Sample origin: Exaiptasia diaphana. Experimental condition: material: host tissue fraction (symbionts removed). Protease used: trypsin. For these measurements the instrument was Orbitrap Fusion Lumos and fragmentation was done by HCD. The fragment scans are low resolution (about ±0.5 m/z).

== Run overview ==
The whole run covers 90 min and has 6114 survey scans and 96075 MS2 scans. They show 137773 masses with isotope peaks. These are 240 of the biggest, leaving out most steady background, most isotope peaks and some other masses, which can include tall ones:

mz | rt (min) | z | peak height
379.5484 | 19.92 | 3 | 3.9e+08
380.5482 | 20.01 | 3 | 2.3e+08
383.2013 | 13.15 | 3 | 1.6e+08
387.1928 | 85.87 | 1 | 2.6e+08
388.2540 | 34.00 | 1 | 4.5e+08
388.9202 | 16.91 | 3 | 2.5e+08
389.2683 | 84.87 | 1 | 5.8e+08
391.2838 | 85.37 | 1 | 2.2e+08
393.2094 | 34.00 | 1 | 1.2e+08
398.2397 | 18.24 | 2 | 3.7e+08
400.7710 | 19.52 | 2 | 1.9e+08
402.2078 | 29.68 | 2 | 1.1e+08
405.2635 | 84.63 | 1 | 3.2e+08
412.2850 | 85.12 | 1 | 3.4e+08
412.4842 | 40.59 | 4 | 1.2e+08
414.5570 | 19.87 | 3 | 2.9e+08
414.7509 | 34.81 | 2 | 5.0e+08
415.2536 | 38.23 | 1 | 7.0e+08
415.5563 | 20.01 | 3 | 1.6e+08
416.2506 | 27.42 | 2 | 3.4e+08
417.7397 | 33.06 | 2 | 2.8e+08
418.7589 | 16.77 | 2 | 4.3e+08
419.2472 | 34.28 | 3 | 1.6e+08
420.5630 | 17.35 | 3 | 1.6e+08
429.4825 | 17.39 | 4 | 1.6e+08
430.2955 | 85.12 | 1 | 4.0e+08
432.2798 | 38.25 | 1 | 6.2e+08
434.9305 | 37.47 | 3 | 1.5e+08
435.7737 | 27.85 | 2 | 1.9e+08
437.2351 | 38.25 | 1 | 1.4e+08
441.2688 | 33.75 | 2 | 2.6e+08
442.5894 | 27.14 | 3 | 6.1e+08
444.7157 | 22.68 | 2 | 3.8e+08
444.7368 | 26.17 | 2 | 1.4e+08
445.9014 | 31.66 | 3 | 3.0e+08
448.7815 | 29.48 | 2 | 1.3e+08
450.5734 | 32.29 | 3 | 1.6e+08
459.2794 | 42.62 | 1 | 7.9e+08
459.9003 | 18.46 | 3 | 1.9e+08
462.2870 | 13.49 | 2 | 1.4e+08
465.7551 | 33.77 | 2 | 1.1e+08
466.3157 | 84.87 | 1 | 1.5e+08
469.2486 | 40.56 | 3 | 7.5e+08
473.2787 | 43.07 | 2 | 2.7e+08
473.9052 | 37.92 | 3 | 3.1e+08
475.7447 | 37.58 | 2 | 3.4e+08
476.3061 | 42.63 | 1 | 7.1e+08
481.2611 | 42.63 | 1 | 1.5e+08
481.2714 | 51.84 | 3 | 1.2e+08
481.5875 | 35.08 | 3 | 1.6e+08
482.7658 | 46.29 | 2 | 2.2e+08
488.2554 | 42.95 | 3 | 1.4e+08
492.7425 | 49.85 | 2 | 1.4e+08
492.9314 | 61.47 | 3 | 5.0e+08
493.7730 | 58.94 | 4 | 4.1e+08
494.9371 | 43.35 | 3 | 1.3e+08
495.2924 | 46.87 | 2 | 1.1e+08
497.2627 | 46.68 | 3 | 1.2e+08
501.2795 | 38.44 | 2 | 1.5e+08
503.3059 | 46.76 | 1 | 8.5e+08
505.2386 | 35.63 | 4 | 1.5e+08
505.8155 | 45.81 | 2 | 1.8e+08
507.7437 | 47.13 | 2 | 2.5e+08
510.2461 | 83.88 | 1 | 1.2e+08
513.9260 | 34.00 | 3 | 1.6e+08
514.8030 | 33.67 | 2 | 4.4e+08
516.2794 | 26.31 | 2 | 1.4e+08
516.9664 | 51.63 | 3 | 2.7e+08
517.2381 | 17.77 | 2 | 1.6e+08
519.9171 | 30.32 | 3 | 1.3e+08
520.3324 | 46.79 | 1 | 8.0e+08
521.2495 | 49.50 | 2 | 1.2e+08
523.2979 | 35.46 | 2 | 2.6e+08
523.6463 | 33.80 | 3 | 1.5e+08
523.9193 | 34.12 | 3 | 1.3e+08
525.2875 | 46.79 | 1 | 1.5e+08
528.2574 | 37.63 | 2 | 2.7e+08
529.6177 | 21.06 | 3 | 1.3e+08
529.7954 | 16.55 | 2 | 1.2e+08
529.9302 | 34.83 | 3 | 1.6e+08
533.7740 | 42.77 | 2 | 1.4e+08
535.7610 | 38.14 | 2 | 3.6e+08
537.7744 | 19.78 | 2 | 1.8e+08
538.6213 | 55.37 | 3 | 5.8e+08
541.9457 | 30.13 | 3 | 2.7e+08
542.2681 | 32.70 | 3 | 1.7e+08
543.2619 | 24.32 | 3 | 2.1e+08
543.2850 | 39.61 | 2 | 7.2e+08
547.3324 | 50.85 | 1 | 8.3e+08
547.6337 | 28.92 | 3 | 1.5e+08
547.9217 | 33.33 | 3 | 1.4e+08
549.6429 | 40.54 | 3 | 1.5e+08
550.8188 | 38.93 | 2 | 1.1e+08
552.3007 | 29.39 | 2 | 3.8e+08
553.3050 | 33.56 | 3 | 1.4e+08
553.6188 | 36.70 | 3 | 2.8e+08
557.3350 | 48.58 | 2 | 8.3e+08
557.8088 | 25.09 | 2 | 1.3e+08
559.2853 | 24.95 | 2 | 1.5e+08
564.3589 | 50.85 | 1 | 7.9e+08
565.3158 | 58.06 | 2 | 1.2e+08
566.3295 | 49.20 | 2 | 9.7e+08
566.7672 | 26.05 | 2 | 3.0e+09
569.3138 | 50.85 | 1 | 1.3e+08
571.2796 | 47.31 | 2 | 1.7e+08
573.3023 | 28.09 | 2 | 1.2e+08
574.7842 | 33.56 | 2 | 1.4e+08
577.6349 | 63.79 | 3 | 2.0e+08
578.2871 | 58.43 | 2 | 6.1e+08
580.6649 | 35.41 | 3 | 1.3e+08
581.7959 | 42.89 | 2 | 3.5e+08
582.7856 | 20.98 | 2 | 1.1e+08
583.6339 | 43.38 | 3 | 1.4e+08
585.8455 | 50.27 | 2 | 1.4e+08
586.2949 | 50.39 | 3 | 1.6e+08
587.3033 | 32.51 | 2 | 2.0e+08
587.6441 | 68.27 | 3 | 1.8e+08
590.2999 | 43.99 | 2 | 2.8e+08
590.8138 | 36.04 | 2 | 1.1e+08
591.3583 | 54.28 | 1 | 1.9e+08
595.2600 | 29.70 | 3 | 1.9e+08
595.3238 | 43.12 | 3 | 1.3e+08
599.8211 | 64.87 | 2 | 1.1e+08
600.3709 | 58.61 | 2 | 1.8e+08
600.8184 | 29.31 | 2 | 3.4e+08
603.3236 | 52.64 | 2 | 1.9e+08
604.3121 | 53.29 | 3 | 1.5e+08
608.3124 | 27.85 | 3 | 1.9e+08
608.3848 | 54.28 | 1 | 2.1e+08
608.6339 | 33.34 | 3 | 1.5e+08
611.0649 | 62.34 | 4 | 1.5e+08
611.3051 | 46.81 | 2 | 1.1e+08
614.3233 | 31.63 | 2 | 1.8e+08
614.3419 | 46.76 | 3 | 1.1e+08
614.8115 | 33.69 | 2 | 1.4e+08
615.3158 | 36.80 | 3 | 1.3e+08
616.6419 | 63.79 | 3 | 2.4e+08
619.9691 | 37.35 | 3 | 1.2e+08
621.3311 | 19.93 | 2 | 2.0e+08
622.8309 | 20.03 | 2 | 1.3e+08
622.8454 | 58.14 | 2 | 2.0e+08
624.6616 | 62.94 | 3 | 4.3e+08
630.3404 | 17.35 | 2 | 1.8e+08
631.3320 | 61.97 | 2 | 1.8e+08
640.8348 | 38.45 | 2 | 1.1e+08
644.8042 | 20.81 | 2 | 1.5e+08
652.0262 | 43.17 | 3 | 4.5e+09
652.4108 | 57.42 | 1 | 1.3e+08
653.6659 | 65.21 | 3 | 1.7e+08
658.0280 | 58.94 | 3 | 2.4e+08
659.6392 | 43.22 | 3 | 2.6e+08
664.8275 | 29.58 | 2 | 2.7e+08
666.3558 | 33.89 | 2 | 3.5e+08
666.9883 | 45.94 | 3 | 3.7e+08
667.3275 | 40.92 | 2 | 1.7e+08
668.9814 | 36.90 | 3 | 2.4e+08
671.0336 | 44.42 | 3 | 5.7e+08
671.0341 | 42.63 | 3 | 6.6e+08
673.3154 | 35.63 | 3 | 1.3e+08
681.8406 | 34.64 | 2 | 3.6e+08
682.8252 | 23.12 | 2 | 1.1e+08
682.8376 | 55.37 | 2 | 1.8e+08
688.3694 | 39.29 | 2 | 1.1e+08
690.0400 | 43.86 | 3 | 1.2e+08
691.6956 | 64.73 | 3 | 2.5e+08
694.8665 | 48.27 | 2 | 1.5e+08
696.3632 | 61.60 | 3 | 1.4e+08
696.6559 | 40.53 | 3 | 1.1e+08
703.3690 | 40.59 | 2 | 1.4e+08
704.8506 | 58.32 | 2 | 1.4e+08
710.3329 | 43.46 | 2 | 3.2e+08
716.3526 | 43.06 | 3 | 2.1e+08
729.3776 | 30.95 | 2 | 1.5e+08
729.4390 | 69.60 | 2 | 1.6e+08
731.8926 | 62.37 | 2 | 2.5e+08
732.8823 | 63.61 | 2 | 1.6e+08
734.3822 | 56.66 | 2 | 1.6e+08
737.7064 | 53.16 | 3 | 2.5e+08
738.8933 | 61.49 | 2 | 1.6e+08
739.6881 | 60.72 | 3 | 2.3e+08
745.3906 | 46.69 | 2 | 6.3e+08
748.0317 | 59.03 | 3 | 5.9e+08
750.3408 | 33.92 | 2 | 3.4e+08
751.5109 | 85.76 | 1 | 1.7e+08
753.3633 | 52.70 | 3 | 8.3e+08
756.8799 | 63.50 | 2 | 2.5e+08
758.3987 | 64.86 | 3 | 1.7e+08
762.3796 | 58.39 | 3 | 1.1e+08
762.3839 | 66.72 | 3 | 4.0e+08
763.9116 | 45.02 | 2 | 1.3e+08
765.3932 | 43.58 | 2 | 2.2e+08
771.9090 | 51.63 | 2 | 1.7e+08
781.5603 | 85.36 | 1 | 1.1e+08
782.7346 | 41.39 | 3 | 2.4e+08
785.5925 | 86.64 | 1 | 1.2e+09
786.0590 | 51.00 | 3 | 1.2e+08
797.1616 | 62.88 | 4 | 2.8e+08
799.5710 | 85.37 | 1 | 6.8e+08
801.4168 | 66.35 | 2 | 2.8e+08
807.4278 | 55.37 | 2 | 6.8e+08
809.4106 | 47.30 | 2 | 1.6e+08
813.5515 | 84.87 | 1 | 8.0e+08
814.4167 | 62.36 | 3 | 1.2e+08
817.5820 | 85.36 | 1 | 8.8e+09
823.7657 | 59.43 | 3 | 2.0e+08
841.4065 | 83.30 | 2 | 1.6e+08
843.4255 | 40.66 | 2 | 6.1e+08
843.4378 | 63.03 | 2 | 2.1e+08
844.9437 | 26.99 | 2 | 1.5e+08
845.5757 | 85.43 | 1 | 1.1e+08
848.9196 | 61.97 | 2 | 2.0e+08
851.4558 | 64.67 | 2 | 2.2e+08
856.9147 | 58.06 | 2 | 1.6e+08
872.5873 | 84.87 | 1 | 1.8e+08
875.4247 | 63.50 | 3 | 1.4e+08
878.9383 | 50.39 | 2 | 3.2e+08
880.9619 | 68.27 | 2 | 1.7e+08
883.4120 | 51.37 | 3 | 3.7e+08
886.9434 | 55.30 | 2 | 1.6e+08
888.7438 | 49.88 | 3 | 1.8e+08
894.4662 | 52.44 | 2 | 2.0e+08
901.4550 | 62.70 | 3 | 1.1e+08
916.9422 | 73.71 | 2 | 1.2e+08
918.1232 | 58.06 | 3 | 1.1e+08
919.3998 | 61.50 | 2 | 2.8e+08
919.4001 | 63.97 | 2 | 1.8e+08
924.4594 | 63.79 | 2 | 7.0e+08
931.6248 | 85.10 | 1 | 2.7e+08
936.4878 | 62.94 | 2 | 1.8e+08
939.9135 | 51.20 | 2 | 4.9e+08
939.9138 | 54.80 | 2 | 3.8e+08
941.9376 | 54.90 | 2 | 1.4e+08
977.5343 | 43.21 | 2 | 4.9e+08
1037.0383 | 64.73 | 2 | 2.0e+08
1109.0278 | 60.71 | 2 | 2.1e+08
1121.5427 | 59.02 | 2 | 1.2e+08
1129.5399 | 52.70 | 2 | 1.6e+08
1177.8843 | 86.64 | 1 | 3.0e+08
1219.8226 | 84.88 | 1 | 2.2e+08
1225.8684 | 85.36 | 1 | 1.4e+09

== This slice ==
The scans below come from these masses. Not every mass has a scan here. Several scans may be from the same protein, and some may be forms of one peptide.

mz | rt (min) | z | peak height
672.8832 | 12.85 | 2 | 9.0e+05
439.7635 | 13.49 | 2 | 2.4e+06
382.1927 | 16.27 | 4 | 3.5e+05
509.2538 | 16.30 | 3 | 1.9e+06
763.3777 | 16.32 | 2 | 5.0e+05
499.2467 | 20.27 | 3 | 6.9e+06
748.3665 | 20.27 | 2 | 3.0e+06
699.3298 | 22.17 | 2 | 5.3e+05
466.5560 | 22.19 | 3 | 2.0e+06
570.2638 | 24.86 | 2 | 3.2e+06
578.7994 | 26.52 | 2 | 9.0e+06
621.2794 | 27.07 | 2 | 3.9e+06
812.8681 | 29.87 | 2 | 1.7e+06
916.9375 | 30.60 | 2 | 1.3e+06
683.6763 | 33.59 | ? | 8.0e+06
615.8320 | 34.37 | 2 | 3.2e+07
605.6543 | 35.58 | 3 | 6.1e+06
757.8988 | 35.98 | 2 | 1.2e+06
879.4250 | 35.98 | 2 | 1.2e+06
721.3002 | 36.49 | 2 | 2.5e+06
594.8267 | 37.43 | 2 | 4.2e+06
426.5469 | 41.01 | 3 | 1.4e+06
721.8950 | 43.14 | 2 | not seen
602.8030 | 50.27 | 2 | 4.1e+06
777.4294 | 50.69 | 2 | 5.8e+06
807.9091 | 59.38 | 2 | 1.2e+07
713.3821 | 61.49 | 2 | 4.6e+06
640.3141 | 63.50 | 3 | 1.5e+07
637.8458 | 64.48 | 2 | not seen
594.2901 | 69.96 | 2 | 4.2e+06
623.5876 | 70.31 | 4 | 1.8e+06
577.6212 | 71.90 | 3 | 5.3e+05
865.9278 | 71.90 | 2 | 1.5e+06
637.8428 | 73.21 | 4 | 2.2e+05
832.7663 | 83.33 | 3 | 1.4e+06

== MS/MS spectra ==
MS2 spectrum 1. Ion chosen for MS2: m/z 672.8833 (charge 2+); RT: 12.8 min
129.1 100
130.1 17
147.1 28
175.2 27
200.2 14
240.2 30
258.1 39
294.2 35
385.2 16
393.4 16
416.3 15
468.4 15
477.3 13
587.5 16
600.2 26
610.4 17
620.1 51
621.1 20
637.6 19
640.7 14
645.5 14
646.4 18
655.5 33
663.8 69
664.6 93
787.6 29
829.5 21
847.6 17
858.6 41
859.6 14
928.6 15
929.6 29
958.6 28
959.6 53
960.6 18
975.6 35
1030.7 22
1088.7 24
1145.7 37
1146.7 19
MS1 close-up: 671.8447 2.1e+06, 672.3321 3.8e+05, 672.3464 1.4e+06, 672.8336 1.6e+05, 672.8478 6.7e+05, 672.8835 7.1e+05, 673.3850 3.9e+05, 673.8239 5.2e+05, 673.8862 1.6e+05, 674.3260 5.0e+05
Peptide call: AKDTAALSGGGIKR (prob. 0.99)
Assigned peaks:
y1: 175.2
b2: 200.2
b4 or y3: 416.3
y6: 587.5
y13^2+: 637.6
parent-H2O^2+: 663.8
y8: 787.6
y9: 858.6
y9 iso1: 859.6
y10: 929.6
y11: 1030.7
y12: 1145.7
y12 iso1: 1146.7

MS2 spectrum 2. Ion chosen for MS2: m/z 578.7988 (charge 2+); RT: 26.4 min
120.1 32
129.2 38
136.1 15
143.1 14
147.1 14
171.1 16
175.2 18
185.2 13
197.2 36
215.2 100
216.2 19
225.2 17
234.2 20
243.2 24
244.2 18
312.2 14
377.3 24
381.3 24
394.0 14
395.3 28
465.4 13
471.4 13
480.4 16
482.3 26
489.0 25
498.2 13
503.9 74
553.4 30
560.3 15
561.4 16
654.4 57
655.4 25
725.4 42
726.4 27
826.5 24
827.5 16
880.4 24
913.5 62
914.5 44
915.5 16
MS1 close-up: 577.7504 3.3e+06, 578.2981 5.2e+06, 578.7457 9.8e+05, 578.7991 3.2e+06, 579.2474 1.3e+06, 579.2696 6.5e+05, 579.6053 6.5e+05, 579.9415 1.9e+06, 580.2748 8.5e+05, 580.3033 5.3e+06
Peptide call: ELSTATATFSK with an M+1 precursor (prob. 0.99)
Assigned peaks:
Imm-F: 120.1
y1-H2O: 129.2
y1: 147.1
a2: 215.2
b2-H2O: 225.2
y2: 234.2
b2: 243.2
b3-H2O: 312.2
y3: 381.3
y4: 482.3
y5: 553.4
y6: 654.4
y6 iso1: 655.4
y7: 725.4
y8: 826.5
y8 iso1: 827.5
y9: 913.5
y9 iso1: 914.5

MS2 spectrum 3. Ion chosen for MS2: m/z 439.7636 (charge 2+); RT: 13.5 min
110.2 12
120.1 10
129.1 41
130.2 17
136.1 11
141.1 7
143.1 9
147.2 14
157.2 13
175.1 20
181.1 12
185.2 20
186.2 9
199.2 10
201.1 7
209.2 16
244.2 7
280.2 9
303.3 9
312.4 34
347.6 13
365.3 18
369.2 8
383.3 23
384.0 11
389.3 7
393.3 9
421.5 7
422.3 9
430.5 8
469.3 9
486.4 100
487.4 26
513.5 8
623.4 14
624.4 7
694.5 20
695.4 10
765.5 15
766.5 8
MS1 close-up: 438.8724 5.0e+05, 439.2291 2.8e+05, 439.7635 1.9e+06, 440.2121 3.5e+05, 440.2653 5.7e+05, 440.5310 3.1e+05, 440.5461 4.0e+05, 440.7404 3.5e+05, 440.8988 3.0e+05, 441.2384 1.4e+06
Peptide call: IAAHPTLR (prob. 0.99)
Assigned peaks:
Imm-H: 110.2
a2 or y1-H2O: 157.2
y1: 175.1
b2: 185.2
y5^2+: 312.4
y7^2+: 383.3
y3: 389.3
b4: 393.3
y4-NH3: 469.3
y4: 486.4
y4 iso1: 487.4
y5: 623.4
y5 iso1: 624.4
y6: 694.5
y6 iso1: 695.4
y7: 765.5
y7 iso1: 766.5

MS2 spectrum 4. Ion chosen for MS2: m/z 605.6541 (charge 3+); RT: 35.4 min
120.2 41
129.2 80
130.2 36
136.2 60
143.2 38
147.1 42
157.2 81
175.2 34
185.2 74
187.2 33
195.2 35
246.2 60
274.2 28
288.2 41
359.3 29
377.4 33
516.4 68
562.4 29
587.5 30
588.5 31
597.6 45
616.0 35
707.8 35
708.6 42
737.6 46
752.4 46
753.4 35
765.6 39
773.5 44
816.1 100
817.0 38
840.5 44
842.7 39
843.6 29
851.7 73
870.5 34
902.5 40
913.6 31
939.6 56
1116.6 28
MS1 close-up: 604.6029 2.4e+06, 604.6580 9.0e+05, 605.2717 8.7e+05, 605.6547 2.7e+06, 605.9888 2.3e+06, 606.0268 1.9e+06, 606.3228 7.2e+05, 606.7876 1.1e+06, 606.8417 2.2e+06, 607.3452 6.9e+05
Peptide call: IATDALNTLEKEPQGSK (prob. 0.99)
Assigned peaks:
y1-H2O: 129.2
y1: 147.1
a2: 157.2
b2: 185.2
y3-NH3: 274.2
y5: 516.4
y16-NH3^3+ or y16-H2O^3+: 562.4
y11^2+: 616.0
y13^2+: 707.8
y14^2+: 765.6
y7: 773.5
y15^2+: 816.1
y16^2+: 851.7
y8: 902.5
b9: 913.6
y10: 1116.6

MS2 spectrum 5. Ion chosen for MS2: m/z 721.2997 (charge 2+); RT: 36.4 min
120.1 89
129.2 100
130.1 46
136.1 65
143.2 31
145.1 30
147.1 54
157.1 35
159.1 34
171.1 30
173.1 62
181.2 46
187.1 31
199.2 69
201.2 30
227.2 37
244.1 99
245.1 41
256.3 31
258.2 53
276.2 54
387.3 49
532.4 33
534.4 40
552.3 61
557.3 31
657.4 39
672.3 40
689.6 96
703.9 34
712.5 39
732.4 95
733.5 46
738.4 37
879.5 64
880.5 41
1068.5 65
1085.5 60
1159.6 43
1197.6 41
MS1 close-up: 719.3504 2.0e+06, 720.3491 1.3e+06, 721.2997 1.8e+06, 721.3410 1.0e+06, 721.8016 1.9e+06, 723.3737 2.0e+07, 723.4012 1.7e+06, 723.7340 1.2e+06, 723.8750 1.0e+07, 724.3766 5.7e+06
Peptide call: M[Oxidation]PESDQWFEEK (prob. 0.99)
Assigned peaks:
Imm-F: 120.1
y1-H2O: 129.2
y1: 147.1
Imm-W: 159.1
b2-H2O: 227.2
y2: 276.2
y4: 552.3
parent-H2O^2+: 712.5
y5: 738.4
y8: 1068.5
y9: 1197.6

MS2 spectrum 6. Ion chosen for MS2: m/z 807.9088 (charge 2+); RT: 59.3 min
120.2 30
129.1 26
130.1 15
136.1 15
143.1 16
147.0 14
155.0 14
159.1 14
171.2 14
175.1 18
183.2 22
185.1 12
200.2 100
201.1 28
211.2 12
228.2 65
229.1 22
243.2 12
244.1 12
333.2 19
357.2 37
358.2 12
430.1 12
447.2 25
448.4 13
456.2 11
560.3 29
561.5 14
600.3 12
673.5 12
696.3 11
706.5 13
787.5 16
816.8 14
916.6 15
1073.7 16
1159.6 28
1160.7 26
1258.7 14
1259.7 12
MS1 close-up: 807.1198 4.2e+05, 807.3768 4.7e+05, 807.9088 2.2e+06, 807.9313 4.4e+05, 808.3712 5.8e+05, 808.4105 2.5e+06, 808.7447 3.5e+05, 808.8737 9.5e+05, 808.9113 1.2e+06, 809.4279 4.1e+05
Peptide call: NIEVNEENILNWK (prob. 0.99)
Assigned peaks:
y1-H2O: 129.1
Imm-W: 159.1
a2: 200.2
b2-NH3: 211.2
b2: 228.2
y2: 333.2
b3: 357.2
b3 iso1: 358.2
y3: 447.2
b4: 456.2
y4: 560.3
y5: 673.5
y6: 787.5
y7: 916.6
y9: 1159.6
y9 iso1: 1160.7
y10: 1258.7
y10 iso1: 1259.7

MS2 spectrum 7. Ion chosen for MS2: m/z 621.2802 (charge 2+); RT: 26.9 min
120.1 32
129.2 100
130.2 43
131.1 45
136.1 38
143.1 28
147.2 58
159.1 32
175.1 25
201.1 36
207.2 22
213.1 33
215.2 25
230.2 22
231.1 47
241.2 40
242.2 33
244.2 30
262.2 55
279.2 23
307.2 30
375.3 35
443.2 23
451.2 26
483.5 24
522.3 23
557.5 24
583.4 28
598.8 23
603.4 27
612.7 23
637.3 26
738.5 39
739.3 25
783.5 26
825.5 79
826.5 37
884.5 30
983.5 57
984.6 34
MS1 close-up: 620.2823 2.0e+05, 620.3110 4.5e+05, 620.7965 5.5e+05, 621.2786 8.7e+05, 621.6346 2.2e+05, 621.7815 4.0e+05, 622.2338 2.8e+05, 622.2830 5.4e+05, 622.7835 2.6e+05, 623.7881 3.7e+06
Peptide call: EEGTSTDFIDK (prob. 0.99)
Assigned peaks:
Imm-F: 120.1
y1-H2O: 129.2
y1: 147.2
a2: 231.1
b2-H2O: 241.2
y2: 262.2
y3: 375.3
y9-H2O^2+: 483.5
y4: 522.3
y5: 637.3
y6: 738.5
y7: 825.5
y7 iso1: 826.5
y9: 983.5
y9 iso1: 984.6

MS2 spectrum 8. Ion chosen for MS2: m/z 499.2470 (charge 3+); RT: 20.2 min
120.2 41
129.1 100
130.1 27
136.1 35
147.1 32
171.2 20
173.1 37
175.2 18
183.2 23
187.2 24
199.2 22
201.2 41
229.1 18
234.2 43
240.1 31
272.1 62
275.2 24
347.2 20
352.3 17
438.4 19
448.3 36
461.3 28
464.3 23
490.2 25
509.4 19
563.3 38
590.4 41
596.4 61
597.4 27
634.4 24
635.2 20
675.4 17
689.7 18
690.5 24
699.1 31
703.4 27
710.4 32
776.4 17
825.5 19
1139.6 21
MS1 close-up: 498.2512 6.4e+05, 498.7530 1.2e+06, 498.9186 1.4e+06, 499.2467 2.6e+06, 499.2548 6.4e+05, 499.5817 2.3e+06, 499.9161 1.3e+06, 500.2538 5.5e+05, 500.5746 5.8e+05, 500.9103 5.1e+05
Peptide call: VEKGQEDFDTISK (prob. 0.99)
Assigned peaks:
Imm-F: 120.2
y1-H2O: 129.1
y1: 147.1
a2: 201.2
b2: 229.1
y2: 234.2
b5^2+: 272.1
y3: 347.2
y4: 448.3
y5: 563.3
y11^2+: 634.4
b12^2+: 675.4
y12^2+: 699.1
y6: 710.4
y7: 825.5
y10: 1139.6

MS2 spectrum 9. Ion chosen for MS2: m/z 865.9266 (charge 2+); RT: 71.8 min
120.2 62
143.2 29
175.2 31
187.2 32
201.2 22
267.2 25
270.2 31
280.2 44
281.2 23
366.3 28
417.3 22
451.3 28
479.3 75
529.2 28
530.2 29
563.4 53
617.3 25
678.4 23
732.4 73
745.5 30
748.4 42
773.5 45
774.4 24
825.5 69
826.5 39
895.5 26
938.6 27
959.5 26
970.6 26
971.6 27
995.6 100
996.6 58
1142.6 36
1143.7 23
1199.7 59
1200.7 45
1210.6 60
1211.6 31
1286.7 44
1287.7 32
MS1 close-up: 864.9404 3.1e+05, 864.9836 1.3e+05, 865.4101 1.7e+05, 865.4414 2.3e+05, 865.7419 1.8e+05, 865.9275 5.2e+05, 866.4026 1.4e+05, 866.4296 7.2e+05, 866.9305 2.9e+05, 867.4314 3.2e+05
Peptide call: AASTNSGFGIFDFLQR (prob. 0.99)
Assigned peaks:
Imm-F: 120.2
b2: 143.2
y1: 175.2
a5: 417.3
y4: 563.4
y5: 678.4
y6: 825.5
y6 iso1: 826.5
y7: 938.6
y8: 995.6
y8 iso1: 996.6
y9: 1142.6
y9 iso1: 1143.7
y10: 1199.7
y10 iso1: 1200.7
y11: 1286.7
y11 iso1: 1287.7

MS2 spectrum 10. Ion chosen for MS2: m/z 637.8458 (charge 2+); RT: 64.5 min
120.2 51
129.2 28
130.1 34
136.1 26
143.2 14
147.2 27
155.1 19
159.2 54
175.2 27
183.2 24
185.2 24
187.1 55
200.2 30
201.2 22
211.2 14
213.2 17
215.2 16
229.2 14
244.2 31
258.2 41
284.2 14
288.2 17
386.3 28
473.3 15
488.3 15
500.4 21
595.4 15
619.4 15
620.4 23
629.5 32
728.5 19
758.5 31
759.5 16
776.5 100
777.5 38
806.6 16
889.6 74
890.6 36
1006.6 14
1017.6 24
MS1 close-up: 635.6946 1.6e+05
Peptide call: DAAQIFNNILR (prob. 0.99)
Assigned peaks:
Imm-F: 120.2
a2: 159.2
y1: 175.2
b2: 187.1
b3: 258.2
y2: 288.2
b4: 386.3
y5: 629.5
y6: 776.5
y6 iso1: 777.5
y7: 889.6
y7 iso1: 890.6
y8: 1017.6

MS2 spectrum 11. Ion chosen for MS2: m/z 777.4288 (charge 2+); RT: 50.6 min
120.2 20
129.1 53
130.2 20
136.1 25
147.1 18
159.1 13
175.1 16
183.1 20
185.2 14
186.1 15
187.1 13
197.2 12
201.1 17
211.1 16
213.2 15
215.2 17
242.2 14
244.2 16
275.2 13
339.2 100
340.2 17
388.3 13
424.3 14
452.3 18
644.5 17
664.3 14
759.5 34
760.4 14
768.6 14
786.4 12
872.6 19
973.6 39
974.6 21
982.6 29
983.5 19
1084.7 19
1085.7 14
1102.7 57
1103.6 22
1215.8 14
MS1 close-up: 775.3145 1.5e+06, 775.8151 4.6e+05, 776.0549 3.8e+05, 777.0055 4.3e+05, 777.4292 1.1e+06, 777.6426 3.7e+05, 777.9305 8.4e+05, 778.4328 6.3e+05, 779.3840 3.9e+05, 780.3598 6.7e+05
Peptide call: [Gln->pyro-Glu]-QVQIETLDQQLKK (prob. 0.99)
Assigned peaks:
y1-H2O: 129.1
y1: 147.1
a2: 183.1
b2: 211.1
y2: 275.2
b3: 339.2
y3: 388.3
a4: 424.3
b4: 452.3
y5: 644.5
b6-H2O: 664.3
y6: 759.5
y6 iso1: 760.4
parent-H2O^2+: 768.6
y7: 872.6
y8: 973.6
y8 iso1: 974.6
y9-H2O: 1084.7
y9: 1102.7
y9 iso1: 1103.6
y10: 1215.8

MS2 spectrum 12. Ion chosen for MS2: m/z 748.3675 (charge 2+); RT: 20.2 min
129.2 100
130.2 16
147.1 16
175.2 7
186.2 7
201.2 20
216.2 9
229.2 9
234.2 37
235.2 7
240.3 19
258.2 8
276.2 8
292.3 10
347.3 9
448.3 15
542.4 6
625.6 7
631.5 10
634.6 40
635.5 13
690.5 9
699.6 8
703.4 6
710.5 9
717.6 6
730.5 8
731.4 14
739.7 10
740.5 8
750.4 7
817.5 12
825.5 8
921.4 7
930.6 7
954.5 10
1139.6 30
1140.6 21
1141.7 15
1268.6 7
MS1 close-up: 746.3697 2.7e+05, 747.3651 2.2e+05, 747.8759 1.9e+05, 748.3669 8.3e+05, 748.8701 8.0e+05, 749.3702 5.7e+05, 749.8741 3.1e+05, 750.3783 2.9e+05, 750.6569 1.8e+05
The same neutral mass as scan 8, in a different charge state and at about the same time. The peaks in common include scan 8's y1, y2, y3, y4, y6, y7, y10 and y11^2+.
Peptide call: VEKGQEDFDTISK (prob. 0.99)
Assigned peaks:
y1-H2O: 129.2
y1: 147.1
a2: 201.2
y2-H2O: 216.2
b2: 229.2
y2: 234.2
y3: 347.3
y4: 448.3
b5: 542.4
y11-H2O^2+: 625.6
y11^2+: 634.6
y6: 710.5
parent-H2O^2+: 739.7
y7: 825.5
y8: 954.5
y10: 1139.6
y10 iso1: 1140.6

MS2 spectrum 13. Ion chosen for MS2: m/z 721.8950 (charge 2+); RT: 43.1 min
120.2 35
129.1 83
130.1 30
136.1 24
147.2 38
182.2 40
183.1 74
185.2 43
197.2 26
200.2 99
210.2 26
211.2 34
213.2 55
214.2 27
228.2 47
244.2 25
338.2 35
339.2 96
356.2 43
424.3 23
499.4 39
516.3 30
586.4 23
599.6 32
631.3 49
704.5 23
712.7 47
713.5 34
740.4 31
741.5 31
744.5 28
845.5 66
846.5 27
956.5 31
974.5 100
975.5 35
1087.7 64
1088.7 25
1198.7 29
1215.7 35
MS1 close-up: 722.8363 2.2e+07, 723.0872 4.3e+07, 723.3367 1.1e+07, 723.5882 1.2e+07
Peptide call: QVQIETLDQQLK (prob. 0.98)
Assigned peaks:
y1-H2O: 129.1
y1: 147.2
a2: 200.2
b2-H2O: 210.2
b2-NH3: 211.2
b2: 228.2
b3-H2O: 338.2
b3-NH3: 339.2
b3: 356.2
y4-NH3: 499.4
y4: 516.3
y5: 631.3
parent-H2O^2+: 712.7
y6: 744.5
y7: 845.5
y7 iso1: 846.5
y8: 974.5
y8 iso1: 975.5
y9: 1087.7
y9 iso1: 1088.7
y10-NH3: 1198.7
y10: 1215.7

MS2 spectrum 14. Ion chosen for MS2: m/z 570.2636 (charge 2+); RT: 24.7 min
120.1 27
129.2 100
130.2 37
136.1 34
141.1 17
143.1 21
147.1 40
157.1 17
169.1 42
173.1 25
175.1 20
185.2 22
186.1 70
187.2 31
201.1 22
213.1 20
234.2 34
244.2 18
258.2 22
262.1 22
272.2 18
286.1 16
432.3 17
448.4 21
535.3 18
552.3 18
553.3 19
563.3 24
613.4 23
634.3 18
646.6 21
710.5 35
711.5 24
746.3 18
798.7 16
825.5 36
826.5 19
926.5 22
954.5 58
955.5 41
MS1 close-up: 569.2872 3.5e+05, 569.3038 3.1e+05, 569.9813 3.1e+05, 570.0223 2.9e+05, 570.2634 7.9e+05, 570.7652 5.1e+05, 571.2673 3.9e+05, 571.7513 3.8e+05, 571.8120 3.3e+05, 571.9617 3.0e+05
Compared with scan 8, this peptide measures about 356.21 Da lighter. Shared peaks include that scan's y1, y2, y4, y5, y6 and y7.
Peptide call: GQEDFDTISK (prob. 0.99)
Assigned peaks:
Imm-F: 120.1
y1-H2O: 129.2
y1: 147.1
b2-NH3: 169.1
b2: 186.1
y2: 234.2
y4: 448.4
y5: 563.3
y6: 710.5
y7: 825.5
y7 iso1: 826.5
y8: 954.5
y8 iso1: 955.5

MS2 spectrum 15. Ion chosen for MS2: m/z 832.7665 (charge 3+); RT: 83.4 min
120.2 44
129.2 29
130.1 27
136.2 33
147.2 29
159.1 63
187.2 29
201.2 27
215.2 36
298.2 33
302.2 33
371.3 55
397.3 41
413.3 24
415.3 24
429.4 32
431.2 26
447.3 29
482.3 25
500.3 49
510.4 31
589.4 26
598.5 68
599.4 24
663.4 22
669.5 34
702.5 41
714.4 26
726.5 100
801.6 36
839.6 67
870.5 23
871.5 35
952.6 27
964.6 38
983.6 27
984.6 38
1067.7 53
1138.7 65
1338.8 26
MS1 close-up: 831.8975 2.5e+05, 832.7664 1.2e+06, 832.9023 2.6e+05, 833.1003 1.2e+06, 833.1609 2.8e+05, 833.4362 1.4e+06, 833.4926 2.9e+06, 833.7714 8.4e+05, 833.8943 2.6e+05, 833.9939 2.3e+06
Peptide call: IEQLQTQQAETDFYVLSELLK (prob. 0.90)
Assigned peaks:
Imm-F: 120.2
y1-H2O: 129.2
Imm-Y: 136.2
y1: 147.2
y3^2+: 187.2
a2: 215.2
b3: 371.3
y5: 589.4
y6: 702.5
y7: 801.6
b14-H2O^2+: 839.6
b8-NH3: 952.6
y8: 964.6

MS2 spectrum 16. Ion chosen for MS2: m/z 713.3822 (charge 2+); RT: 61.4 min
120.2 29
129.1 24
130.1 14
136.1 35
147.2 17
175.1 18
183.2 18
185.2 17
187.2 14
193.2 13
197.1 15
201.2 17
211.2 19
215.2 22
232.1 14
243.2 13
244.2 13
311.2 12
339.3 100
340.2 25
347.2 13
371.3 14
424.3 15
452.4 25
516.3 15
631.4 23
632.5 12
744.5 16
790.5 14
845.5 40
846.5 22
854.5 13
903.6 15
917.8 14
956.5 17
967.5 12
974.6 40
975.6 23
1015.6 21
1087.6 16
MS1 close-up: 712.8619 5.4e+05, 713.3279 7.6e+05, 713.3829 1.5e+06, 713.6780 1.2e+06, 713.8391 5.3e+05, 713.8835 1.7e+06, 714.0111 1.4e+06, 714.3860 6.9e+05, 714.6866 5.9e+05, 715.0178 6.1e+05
Against scan 13, this peptide measures about 17.03 Da lighter. Recurring here: that scan's y1, y4, y5, y6, y7, y8 and y9. Moved by the same mass: scan 13's b2 to 211.2, b3 to 339.3.
Peptide call: [Gln->pyro-Glu]-QVQIETLDQQLK (prob. 0.99)
Assigned peaks:
y1-H2O: 129.1
y1: 147.2
a2: 183.2
b2-H2O: 193.2
b2: 211.2
y2-NH3: 243.2
a3: 311.2
b3: 339.3
y3-NH3: 371.3
a4: 424.3
b4: 452.4
y4: 516.3
y5: 631.4
y5 iso1: 632.5
y6: 744.5
y7: 845.5
y7 iso1: 846.5
y8-H2O: 956.5
y8: 974.6
y8 iso1: 975.6
y9: 1087.6

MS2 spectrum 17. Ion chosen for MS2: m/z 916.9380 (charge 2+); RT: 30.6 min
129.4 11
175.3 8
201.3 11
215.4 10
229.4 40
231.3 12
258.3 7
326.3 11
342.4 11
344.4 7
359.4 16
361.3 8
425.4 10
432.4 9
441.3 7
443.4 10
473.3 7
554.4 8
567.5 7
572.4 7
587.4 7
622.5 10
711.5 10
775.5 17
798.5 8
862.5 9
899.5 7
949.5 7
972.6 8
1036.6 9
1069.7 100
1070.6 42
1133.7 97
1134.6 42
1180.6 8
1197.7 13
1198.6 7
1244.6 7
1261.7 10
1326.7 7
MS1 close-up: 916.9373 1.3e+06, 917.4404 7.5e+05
Peptide call: VEITEQPSSSPVM[Oxidation]AGER (prob. 0.99)
Assigned peaks:
y1: 175.3
a2: 201.3
b2: 229.4
b3: 342.4
y3-NH3: 344.4
y3: 361.3
b4-H2O: 425.4
y4: 432.4
b4: 443.4
b5-H2O: 554.4
y11^2+: 567.5
b5: 572.4
y12-H2O^2+: 622.5
y7: 775.5
y8: 862.5
y9: 949.5
y10: 1036.6
y11: 1133.7
y11 iso1: 1134.6
y12-NH3: 1244.6
y12: 1261.7

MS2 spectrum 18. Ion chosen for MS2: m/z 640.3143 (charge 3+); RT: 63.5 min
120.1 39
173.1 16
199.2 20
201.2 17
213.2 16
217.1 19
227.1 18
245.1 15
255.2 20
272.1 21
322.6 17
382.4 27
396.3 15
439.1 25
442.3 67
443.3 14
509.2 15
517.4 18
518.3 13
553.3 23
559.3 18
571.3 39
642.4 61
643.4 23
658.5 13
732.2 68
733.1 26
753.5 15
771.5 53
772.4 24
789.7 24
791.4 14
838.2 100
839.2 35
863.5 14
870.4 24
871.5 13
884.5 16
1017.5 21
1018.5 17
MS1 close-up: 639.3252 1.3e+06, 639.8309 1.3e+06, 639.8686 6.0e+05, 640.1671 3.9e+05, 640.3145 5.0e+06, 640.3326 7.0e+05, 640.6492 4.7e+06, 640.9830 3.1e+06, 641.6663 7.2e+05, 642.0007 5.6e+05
Peptide call: EDPDFRQFLEAEGLPR (prob. 0.99)
Assigned peaks:
Imm-F: 120.1
a2: 217.1
b2-H2O: 227.1
b2: 245.1
y2-NH3: 255.2
y2: 272.1
y4: 442.3
y4 iso1: 443.3
b8-H2O^2+: 509.2
y14^3+: 559.3
y5: 571.3
y6: 642.4
y6 iso1: 643.4
y11^2+: 658.5
y12^2+: 732.2
y7-H2O: 753.5
y7: 771.5
y7 iso1: 772.4
y13^2+: 789.7
y14^2+: 838.2
b7-H2O: 870.4
b7-H2O iso1: 871.5
y8: 884.5
b8-H2O: 1017.5
b8-H2O iso1: 1018.5

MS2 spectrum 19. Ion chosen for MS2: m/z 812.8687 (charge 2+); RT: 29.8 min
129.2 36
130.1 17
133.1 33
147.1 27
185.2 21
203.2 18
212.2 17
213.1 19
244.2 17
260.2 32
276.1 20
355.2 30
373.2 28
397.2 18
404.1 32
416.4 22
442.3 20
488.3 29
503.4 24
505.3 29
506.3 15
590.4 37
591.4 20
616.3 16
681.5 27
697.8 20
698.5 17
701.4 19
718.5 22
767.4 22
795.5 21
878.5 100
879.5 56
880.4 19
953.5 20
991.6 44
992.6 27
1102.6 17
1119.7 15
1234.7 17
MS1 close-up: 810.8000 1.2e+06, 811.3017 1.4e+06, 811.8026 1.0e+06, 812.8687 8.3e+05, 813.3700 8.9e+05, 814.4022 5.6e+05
Peptide call: ETC[Carbamidomethyl]DQIC[Carbamidomethyl]QSSGVLK (prob. 0.99)
Assigned peaks:
y1-H2O: 129.2
y1: 147.1
a2: 203.2
b2-H2O: 213.1
y2: 260.2
b3-H2O: 373.2
y4: 416.4
b4-H2O: 488.3
y5: 503.4
y6: 590.4
b5-H2O: 616.3
y12^2+: 697.8
y7-NH3: 701.4
y7: 718.5
y8: 878.5
y8 iso1: 879.5
y9: 991.6
y9 iso1: 992.6
y10-NH3: 1102.6
y10: 1119.7
y11: 1234.7

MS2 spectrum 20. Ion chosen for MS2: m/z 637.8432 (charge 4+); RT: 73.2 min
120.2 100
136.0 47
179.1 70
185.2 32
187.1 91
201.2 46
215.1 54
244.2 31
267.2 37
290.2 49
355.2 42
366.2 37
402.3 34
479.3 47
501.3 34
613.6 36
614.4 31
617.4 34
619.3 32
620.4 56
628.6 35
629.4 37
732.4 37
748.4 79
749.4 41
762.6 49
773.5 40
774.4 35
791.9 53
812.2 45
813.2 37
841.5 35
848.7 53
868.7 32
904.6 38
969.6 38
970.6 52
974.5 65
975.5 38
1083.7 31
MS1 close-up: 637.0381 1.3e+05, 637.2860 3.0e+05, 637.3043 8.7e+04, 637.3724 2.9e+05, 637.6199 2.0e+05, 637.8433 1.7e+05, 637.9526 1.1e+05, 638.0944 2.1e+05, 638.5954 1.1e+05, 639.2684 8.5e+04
Peptide call: [Carbamidomethyl]-TDQVIQALVALIHDPEPEHPLR (prob. 0.30); TD[Carbamidomethyl]QVIQALVALIHDPEPEHPLR (prob. 0.05)
Assigned peaks (best match):
b3: 402.3
b4: 501.3
y6: 748.4
y6 iso1: 749.4
y13^2+: 762.6
y14^2+: 812.2
y15^2+: 868.7
y8: 974.5
y8 iso1: 975.5

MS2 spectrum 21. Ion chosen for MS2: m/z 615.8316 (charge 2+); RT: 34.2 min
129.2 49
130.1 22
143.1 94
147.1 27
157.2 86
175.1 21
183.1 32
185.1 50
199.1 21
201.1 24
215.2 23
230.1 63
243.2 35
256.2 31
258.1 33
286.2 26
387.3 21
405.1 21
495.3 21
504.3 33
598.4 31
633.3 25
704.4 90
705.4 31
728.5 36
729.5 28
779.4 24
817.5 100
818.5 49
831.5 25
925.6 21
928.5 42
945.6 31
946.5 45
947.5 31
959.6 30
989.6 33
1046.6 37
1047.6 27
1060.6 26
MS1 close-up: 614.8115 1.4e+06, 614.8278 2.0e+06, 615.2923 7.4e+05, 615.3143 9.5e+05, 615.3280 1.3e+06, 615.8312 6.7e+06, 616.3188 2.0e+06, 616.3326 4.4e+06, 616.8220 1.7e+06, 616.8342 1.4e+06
Peptide call: ALTQLAEVEEK (prob. 0.99)
Assigned peaks:
y1-H2O: 129.2
y1: 147.1
a2: 157.2
b2: 185.1
b3: 286.2
y3-H2O: 387.3
y3: 405.1
y4: 504.3
b6: 598.4
y5: 633.3
y6: 704.4
y6 iso1: 705.4
y7: 817.5
y7 iso1: 818.5
y8: 945.6
y9: 1046.6
y9 iso1: 1047.6

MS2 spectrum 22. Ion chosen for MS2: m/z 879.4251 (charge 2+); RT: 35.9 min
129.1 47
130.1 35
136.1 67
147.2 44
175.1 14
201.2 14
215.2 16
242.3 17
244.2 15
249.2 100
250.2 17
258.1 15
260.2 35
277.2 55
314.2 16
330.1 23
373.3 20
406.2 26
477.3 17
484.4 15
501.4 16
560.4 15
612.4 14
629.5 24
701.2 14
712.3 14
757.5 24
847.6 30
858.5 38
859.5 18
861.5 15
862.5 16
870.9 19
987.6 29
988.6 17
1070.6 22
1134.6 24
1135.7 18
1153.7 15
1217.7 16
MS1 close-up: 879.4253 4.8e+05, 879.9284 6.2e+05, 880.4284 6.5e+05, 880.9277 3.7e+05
Peptide call: YLEAM[Oxidation]M[Oxidation]ETQQQLIK (prob. 0.99)
Assigned peaks:
y1-H2O: 129.1
y1: 147.2
y2-H2O: 242.3
a2: 249.2
y2: 260.2
b2: 277.2
y3: 373.3
b3: 406.2
b4: 477.3
y4-NH3: 484.4
y4: 501.4
y5-NH3: 612.4
y5: 629.5
y6: 757.5
y7: 858.5
y7 iso1: 859.5
y8: 987.6
y8 iso1: 988.6
y9: 1134.6
y9 iso1: 1135.7

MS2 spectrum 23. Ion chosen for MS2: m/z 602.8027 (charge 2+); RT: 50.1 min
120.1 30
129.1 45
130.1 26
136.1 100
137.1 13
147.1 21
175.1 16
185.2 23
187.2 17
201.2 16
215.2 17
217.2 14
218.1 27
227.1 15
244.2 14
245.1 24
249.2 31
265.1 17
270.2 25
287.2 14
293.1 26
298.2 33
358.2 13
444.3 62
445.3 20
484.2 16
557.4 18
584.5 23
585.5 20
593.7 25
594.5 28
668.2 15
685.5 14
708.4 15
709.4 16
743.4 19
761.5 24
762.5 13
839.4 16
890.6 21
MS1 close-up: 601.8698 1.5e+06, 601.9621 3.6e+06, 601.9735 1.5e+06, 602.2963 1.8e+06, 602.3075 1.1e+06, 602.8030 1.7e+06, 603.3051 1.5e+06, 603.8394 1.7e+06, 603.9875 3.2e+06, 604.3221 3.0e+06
Peptide call: QWEGFLPEAK (prob. 0.99)
Assigned peaks:
Imm-F: 120.1
y1-H2O: 129.1
y1: 147.1
y2-NH3: 201.2
y2: 218.1
a2: 287.2
b2-NH3: 298.2
y4: 444.3
y4 iso1: 445.3
b4-NH3: 484.2
y5: 557.4
parent-H2O^2+: 593.7
b6-H2O: 743.4
y7: 761.5
y7 iso1: 762.5
y8: 890.6

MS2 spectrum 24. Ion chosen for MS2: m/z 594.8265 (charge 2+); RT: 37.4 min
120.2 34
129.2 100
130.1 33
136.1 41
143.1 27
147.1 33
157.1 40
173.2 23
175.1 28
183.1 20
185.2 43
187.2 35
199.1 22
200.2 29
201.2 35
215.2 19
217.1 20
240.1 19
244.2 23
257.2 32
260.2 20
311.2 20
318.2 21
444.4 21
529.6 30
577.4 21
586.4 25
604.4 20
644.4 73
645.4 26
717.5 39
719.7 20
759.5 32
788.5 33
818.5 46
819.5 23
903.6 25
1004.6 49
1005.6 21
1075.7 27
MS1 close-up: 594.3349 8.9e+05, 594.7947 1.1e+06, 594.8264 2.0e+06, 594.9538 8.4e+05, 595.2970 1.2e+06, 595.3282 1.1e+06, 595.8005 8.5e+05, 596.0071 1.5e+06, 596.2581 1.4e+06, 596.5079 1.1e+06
Peptide call: IATDALNTLEK (prob. 0.98)
Assigned peaks:
y1-H2O: 129.2
y1: 147.1
a2: 157.1
b2: 185.2
y5: 604.4
y6: 717.5
y7: 788.5
y8: 903.6
y9: 1004.6
y9 iso1: 1005.6
y10: 1075.7

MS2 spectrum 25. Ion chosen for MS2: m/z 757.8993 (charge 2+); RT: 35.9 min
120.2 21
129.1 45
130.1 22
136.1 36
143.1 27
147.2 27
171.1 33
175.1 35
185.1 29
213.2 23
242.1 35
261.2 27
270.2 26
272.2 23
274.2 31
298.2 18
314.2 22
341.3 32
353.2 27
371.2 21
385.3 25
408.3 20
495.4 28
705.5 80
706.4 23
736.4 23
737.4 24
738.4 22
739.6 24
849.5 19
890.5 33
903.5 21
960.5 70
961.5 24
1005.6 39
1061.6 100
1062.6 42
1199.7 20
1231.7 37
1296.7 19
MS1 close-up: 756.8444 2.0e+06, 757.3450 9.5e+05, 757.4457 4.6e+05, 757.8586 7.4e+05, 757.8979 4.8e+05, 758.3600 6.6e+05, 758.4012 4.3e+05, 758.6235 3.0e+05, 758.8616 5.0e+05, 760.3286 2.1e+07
Peptide call: VALGITGGNNLSNER (prob. 0.99)
Assigned peaks:
a2: 143.1
b2: 171.1
y1: 175.1
b4: 341.3
y8: 903.5
y9: 960.5
y9 iso1: 961.5
y10: 1061.6
y10 iso1: 1062.6
y12: 1231.7

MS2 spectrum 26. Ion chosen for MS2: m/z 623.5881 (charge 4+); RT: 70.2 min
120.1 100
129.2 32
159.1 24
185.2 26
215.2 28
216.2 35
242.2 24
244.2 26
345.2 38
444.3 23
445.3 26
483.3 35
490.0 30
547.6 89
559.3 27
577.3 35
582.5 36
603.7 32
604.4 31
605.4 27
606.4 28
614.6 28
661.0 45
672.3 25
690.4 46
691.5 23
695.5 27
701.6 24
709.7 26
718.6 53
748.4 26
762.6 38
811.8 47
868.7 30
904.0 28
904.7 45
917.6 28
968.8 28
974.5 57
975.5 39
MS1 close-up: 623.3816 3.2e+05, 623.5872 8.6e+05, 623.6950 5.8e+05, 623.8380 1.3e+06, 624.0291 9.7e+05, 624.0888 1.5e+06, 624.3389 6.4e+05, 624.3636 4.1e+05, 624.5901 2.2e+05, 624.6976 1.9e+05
Peptide call: TDQVIQALVALIHDPEPEHPLR (prob. 0.90)
Assigned peaks:
b3: 345.2
b4: 444.3
b11^2+: 577.3
y6: 748.4
y13^2+: 762.6
y14^2+: 811.8
y15^2+: 868.7
y16^2+: 904.0
y8: 974.5
y8 iso1: 975.5

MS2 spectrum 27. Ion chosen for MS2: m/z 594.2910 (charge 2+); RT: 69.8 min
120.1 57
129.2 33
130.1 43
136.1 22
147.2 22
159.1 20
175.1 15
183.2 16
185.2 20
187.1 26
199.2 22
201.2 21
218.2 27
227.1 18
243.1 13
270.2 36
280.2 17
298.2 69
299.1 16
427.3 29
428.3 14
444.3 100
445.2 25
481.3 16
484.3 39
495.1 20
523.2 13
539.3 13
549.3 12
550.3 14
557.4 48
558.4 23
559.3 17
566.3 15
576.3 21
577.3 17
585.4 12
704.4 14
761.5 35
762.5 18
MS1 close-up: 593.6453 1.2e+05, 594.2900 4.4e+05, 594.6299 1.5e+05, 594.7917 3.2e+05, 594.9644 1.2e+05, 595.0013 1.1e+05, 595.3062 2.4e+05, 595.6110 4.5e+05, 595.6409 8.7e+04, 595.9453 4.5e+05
Against scan 23, this peptide measures about 17.02 Da lighter. The peaks in common include that scan's y1, y2, y4, y5 and y7.
Peptide call: [Gln->pyro-Glu]-QWEGFLPEAK (prob. 0.99)
Assigned peaks:
Imm-F: 120.1
y1-H2O: 129.2
y1-NH3: 130.1
y1: 147.2
Imm-W: 159.1
y2-NH3: 201.2
y2: 218.2
a2: 270.2
b2-H2O: 280.2
b2: 298.2
b3 or y4-NH3: 427.3
y4: 444.3
y4 iso1: 445.2
b4: 484.3
y5: 557.4
y5 iso1: 558.4
parent-H2O^2+: 585.4
y6: 704.4
y7: 761.5
y7 iso1: 762.5

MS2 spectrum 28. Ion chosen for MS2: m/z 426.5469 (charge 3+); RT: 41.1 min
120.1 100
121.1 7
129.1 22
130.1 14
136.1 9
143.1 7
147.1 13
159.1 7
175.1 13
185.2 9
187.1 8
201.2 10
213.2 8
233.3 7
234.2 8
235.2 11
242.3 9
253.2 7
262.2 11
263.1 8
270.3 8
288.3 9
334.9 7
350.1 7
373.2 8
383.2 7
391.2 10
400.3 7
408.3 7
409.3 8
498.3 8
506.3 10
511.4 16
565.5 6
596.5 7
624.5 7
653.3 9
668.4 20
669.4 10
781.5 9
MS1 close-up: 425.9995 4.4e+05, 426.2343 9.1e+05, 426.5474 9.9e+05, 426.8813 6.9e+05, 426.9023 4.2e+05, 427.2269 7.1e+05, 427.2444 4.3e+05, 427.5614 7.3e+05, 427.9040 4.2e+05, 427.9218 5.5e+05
Peptide call: FSDFLGLH[Carbamidomethyl]ER (prob. 0.65); FSDFLGLHE[Carbamidomethyl]R (prob. 0.05)
Assigned peaks (best match):
Imm-F: 120.1
y1: 175.1
b2: 235.2
y5^2+: 334.9
b3: 350.1
y3: 498.3
y5: 668.4
y5 iso1: 669.4
y6: 781.5

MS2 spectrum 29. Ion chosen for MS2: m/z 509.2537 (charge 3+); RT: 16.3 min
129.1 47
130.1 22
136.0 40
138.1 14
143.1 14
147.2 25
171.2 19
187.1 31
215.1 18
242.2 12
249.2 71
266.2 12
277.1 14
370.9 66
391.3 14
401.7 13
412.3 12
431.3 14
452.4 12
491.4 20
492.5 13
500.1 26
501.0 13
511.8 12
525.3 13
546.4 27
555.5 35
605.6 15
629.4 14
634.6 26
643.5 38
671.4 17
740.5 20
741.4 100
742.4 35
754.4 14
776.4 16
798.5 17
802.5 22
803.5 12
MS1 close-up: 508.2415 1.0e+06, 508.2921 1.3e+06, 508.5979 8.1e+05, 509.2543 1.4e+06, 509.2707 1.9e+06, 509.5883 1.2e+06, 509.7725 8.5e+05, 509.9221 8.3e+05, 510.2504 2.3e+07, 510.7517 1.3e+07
Peptide call: EEGTSTDFIDKRK (prob. 0.99)
Assigned peaks:
y1-H2O: 129.1
y1: 147.2
y9^3+: 370.9
y3: 431.3
y8^2+: 511.8
y4: 546.4
y9^2+: 555.5
y11^2+: 634.6

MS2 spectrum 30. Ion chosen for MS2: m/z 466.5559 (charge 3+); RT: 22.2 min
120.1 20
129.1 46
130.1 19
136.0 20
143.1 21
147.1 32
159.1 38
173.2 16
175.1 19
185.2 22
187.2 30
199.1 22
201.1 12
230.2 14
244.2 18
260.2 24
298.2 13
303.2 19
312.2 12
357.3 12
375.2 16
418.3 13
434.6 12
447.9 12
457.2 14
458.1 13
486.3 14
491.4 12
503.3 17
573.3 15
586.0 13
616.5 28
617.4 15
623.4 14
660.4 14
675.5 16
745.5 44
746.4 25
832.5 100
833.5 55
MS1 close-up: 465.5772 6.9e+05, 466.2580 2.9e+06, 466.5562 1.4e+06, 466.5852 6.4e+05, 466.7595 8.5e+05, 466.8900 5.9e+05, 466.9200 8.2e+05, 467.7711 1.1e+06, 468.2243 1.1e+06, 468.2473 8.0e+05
Compared with scan 29, the neutral mass is about 128.09 Da lighter. Shifted by that mass, divided by the ion's charge: that scan's y3 to 303.2 (y2 here), y4 to 418.3 (y3 here), y8^2+ to 447.9 (y7^2+ here), y9^2+ to 491.4 (y8^2+ here).
Peptide call: EEGTSTDFIDKR (prob. 0.90)
Assigned peaks:
Imm-F: 120.1
y1: 175.1
b3-H2O: 298.2
y2: 303.2
y3: 418.3
b8^2+: 434.6
y7^2+: 447.9
y8^2+: 491.4
y5-H2O: 660.4

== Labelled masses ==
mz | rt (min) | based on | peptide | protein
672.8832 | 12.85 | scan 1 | AKDTAALSGGGIKR | Sorting nexin-2 (A0A913Y7U5)
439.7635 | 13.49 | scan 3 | IAAHPTLR | Sorting nexin-2 (A0A913Y7U5)
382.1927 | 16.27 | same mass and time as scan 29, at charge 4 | EEGTSTDFIDKRK | Sorting nexin-2 (A0A913Y7U5)
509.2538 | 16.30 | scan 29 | EEGTSTDFIDKRK | Sorting nexin-2 (A0A913Y7U5)
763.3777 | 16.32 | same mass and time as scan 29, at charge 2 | EEGTSTDFIDKRK | Sorting nexin-2 (A0A913Y7U5)
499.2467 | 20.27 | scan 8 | VEKGQEDFDTISK | Sorting nexin-2 (A0A913Y7U5)
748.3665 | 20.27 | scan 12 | VEKGQEDFDTISK | Sorting nexin-2 (A0A913Y7U5)
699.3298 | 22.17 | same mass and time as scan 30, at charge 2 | EEGTSTDFIDKR | Sorting nexin-2 (A0A913Y7U5)
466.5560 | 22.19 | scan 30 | EEGTSTDFIDKR | Sorting nexin-2 (A0A913Y7U5)
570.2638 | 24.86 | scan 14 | GQEDFDTISK | Sorting nexin-2 (A0A913Y7U5)
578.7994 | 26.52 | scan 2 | ELSTATATFSK with an M+1 precursor | Sorting nexin-2 (A0A913Y7U5)
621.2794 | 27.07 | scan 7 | EEGTSTDFIDK | Sorting nexin-2 (A0A913Y7U5)
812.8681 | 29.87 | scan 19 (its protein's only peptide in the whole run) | ETC[Carbamidomethyl]DQIC[Carbamidomethyl]QSSGVLK | Uncharacterized protein (A0A913YWZ7) (rests on one peptide)
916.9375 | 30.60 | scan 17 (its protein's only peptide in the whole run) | VEITEQPSSSPVM[Oxidation]AGER | Ig-like domain-containing protein (A0A913YXT2) (rests on one peptide)
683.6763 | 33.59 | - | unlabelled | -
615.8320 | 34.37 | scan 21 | ALTQLAEVEEK | Sorting nexin-2 (A0A913Y7U5)
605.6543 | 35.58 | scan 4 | IATDALNTLEKEPQGSK | Uncharacterized protein (A0A913XH38)
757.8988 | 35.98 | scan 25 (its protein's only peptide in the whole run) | VALGITGGNNLSNER | SGNH hydrolase-type esterase domain-containing protein (A0A913WXE0) (rests on one peptide)
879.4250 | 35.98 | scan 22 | YLEAM[Oxidation]M[Oxidation]ETQQQLIK | Sorting nexin-2 (A0A913Y7U5)
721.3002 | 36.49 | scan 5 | M[Oxidation]PESDQWFEEK | Sorting nexin-2 (A0A913Y7U5)
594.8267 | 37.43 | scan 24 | IATDALNTLEK | Uncharacterized protein (A0A913XH38)
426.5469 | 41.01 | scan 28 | FSDFLGLH[Carbamidomethyl]ER (uncertain) | Sorting nexin-2 (A0A913Y7U5), if the peptide is right
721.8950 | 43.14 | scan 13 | QVQIETLDQQLK | Sorting nexin-2 (A0A913Y7U5)
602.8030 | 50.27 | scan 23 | QWEGFLPEAK | Sorting nexin-2 (A0A913Y7U5)
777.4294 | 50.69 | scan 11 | [Gln->pyro-Glu]-QVQIETLDQQLKK | Sorting nexin-2 (A0A913Y7U5)
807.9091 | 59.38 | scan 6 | NIEVNEENILNWK | E2 ubiquitin-conjugating enzyme (A0A913WSW8)
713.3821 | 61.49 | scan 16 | [Gln->pyro-Glu]-QVQIETLDQQLK | Sorting nexin-2 (A0A913Y7U5)
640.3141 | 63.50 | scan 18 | EDPDFRQFLEAEGLPR | Sorting nexin-2 (A0A913Y7U5)
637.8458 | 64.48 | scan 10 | DAAQIFNNILR | Uncharacterized protein (A0A913XH38)
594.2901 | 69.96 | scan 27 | [Gln->pyro-Glu]-QWEGFLPEAK | Sorting nexin-2 (A0A913Y7U5)
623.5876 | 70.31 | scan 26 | TDQVIQALVALIHDPEPEHPLR | E2 ubiquitin-conjugating enzyme (A0A913WSW8)
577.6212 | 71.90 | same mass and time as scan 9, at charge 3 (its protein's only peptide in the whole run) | AASTNSGFGIFDFLQR | Caspase-8 (A0A913WQQ8) (rests on one peptide)
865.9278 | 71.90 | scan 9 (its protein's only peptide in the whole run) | AASTNSGFGIFDFLQR | Caspase-8 (A0A913WQQ8) (rests on one peptide)
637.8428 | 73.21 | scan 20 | [Carbamidomethyl]-TDQVIQALVALIHDPEPEHPLR (only a guess) | E2 ubiquitin-conjugating enzyme (A0A913WSW8), if the peptide is right
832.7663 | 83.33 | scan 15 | IEQLQTQQAETDFYVLSELLK | Sorting nexin-2 (A0A913Y7U5)

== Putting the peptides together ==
- Scans 1, 2, 3, 5, 7, 8, 11, 12, 13, 14, 15, 16, 18, 21, 22, 23, 27, 29 and 30: 16 peptides of Sorting nexin-2 (A0A913Y7U5). These scans cover residues 184-196, 206-243, 259-282, 296-306, 323-354, 417-429 and 453-476 of its 479 residues. Scan 28 may belong here too.
- Scans 4, 10 and 24: 3 peptides of Uncharacterized protein (A0A913XH38). These scans cover residues 39-55 and 118-128 of its 358 residues.
- Scans 6 and 26: 2 peptides of E2 ubiquitin-conjugating enzyme (A0A913WSW8). These scans cover residues 24-36 and 101-122 of its 153 residues. Scan 20 may belong here too.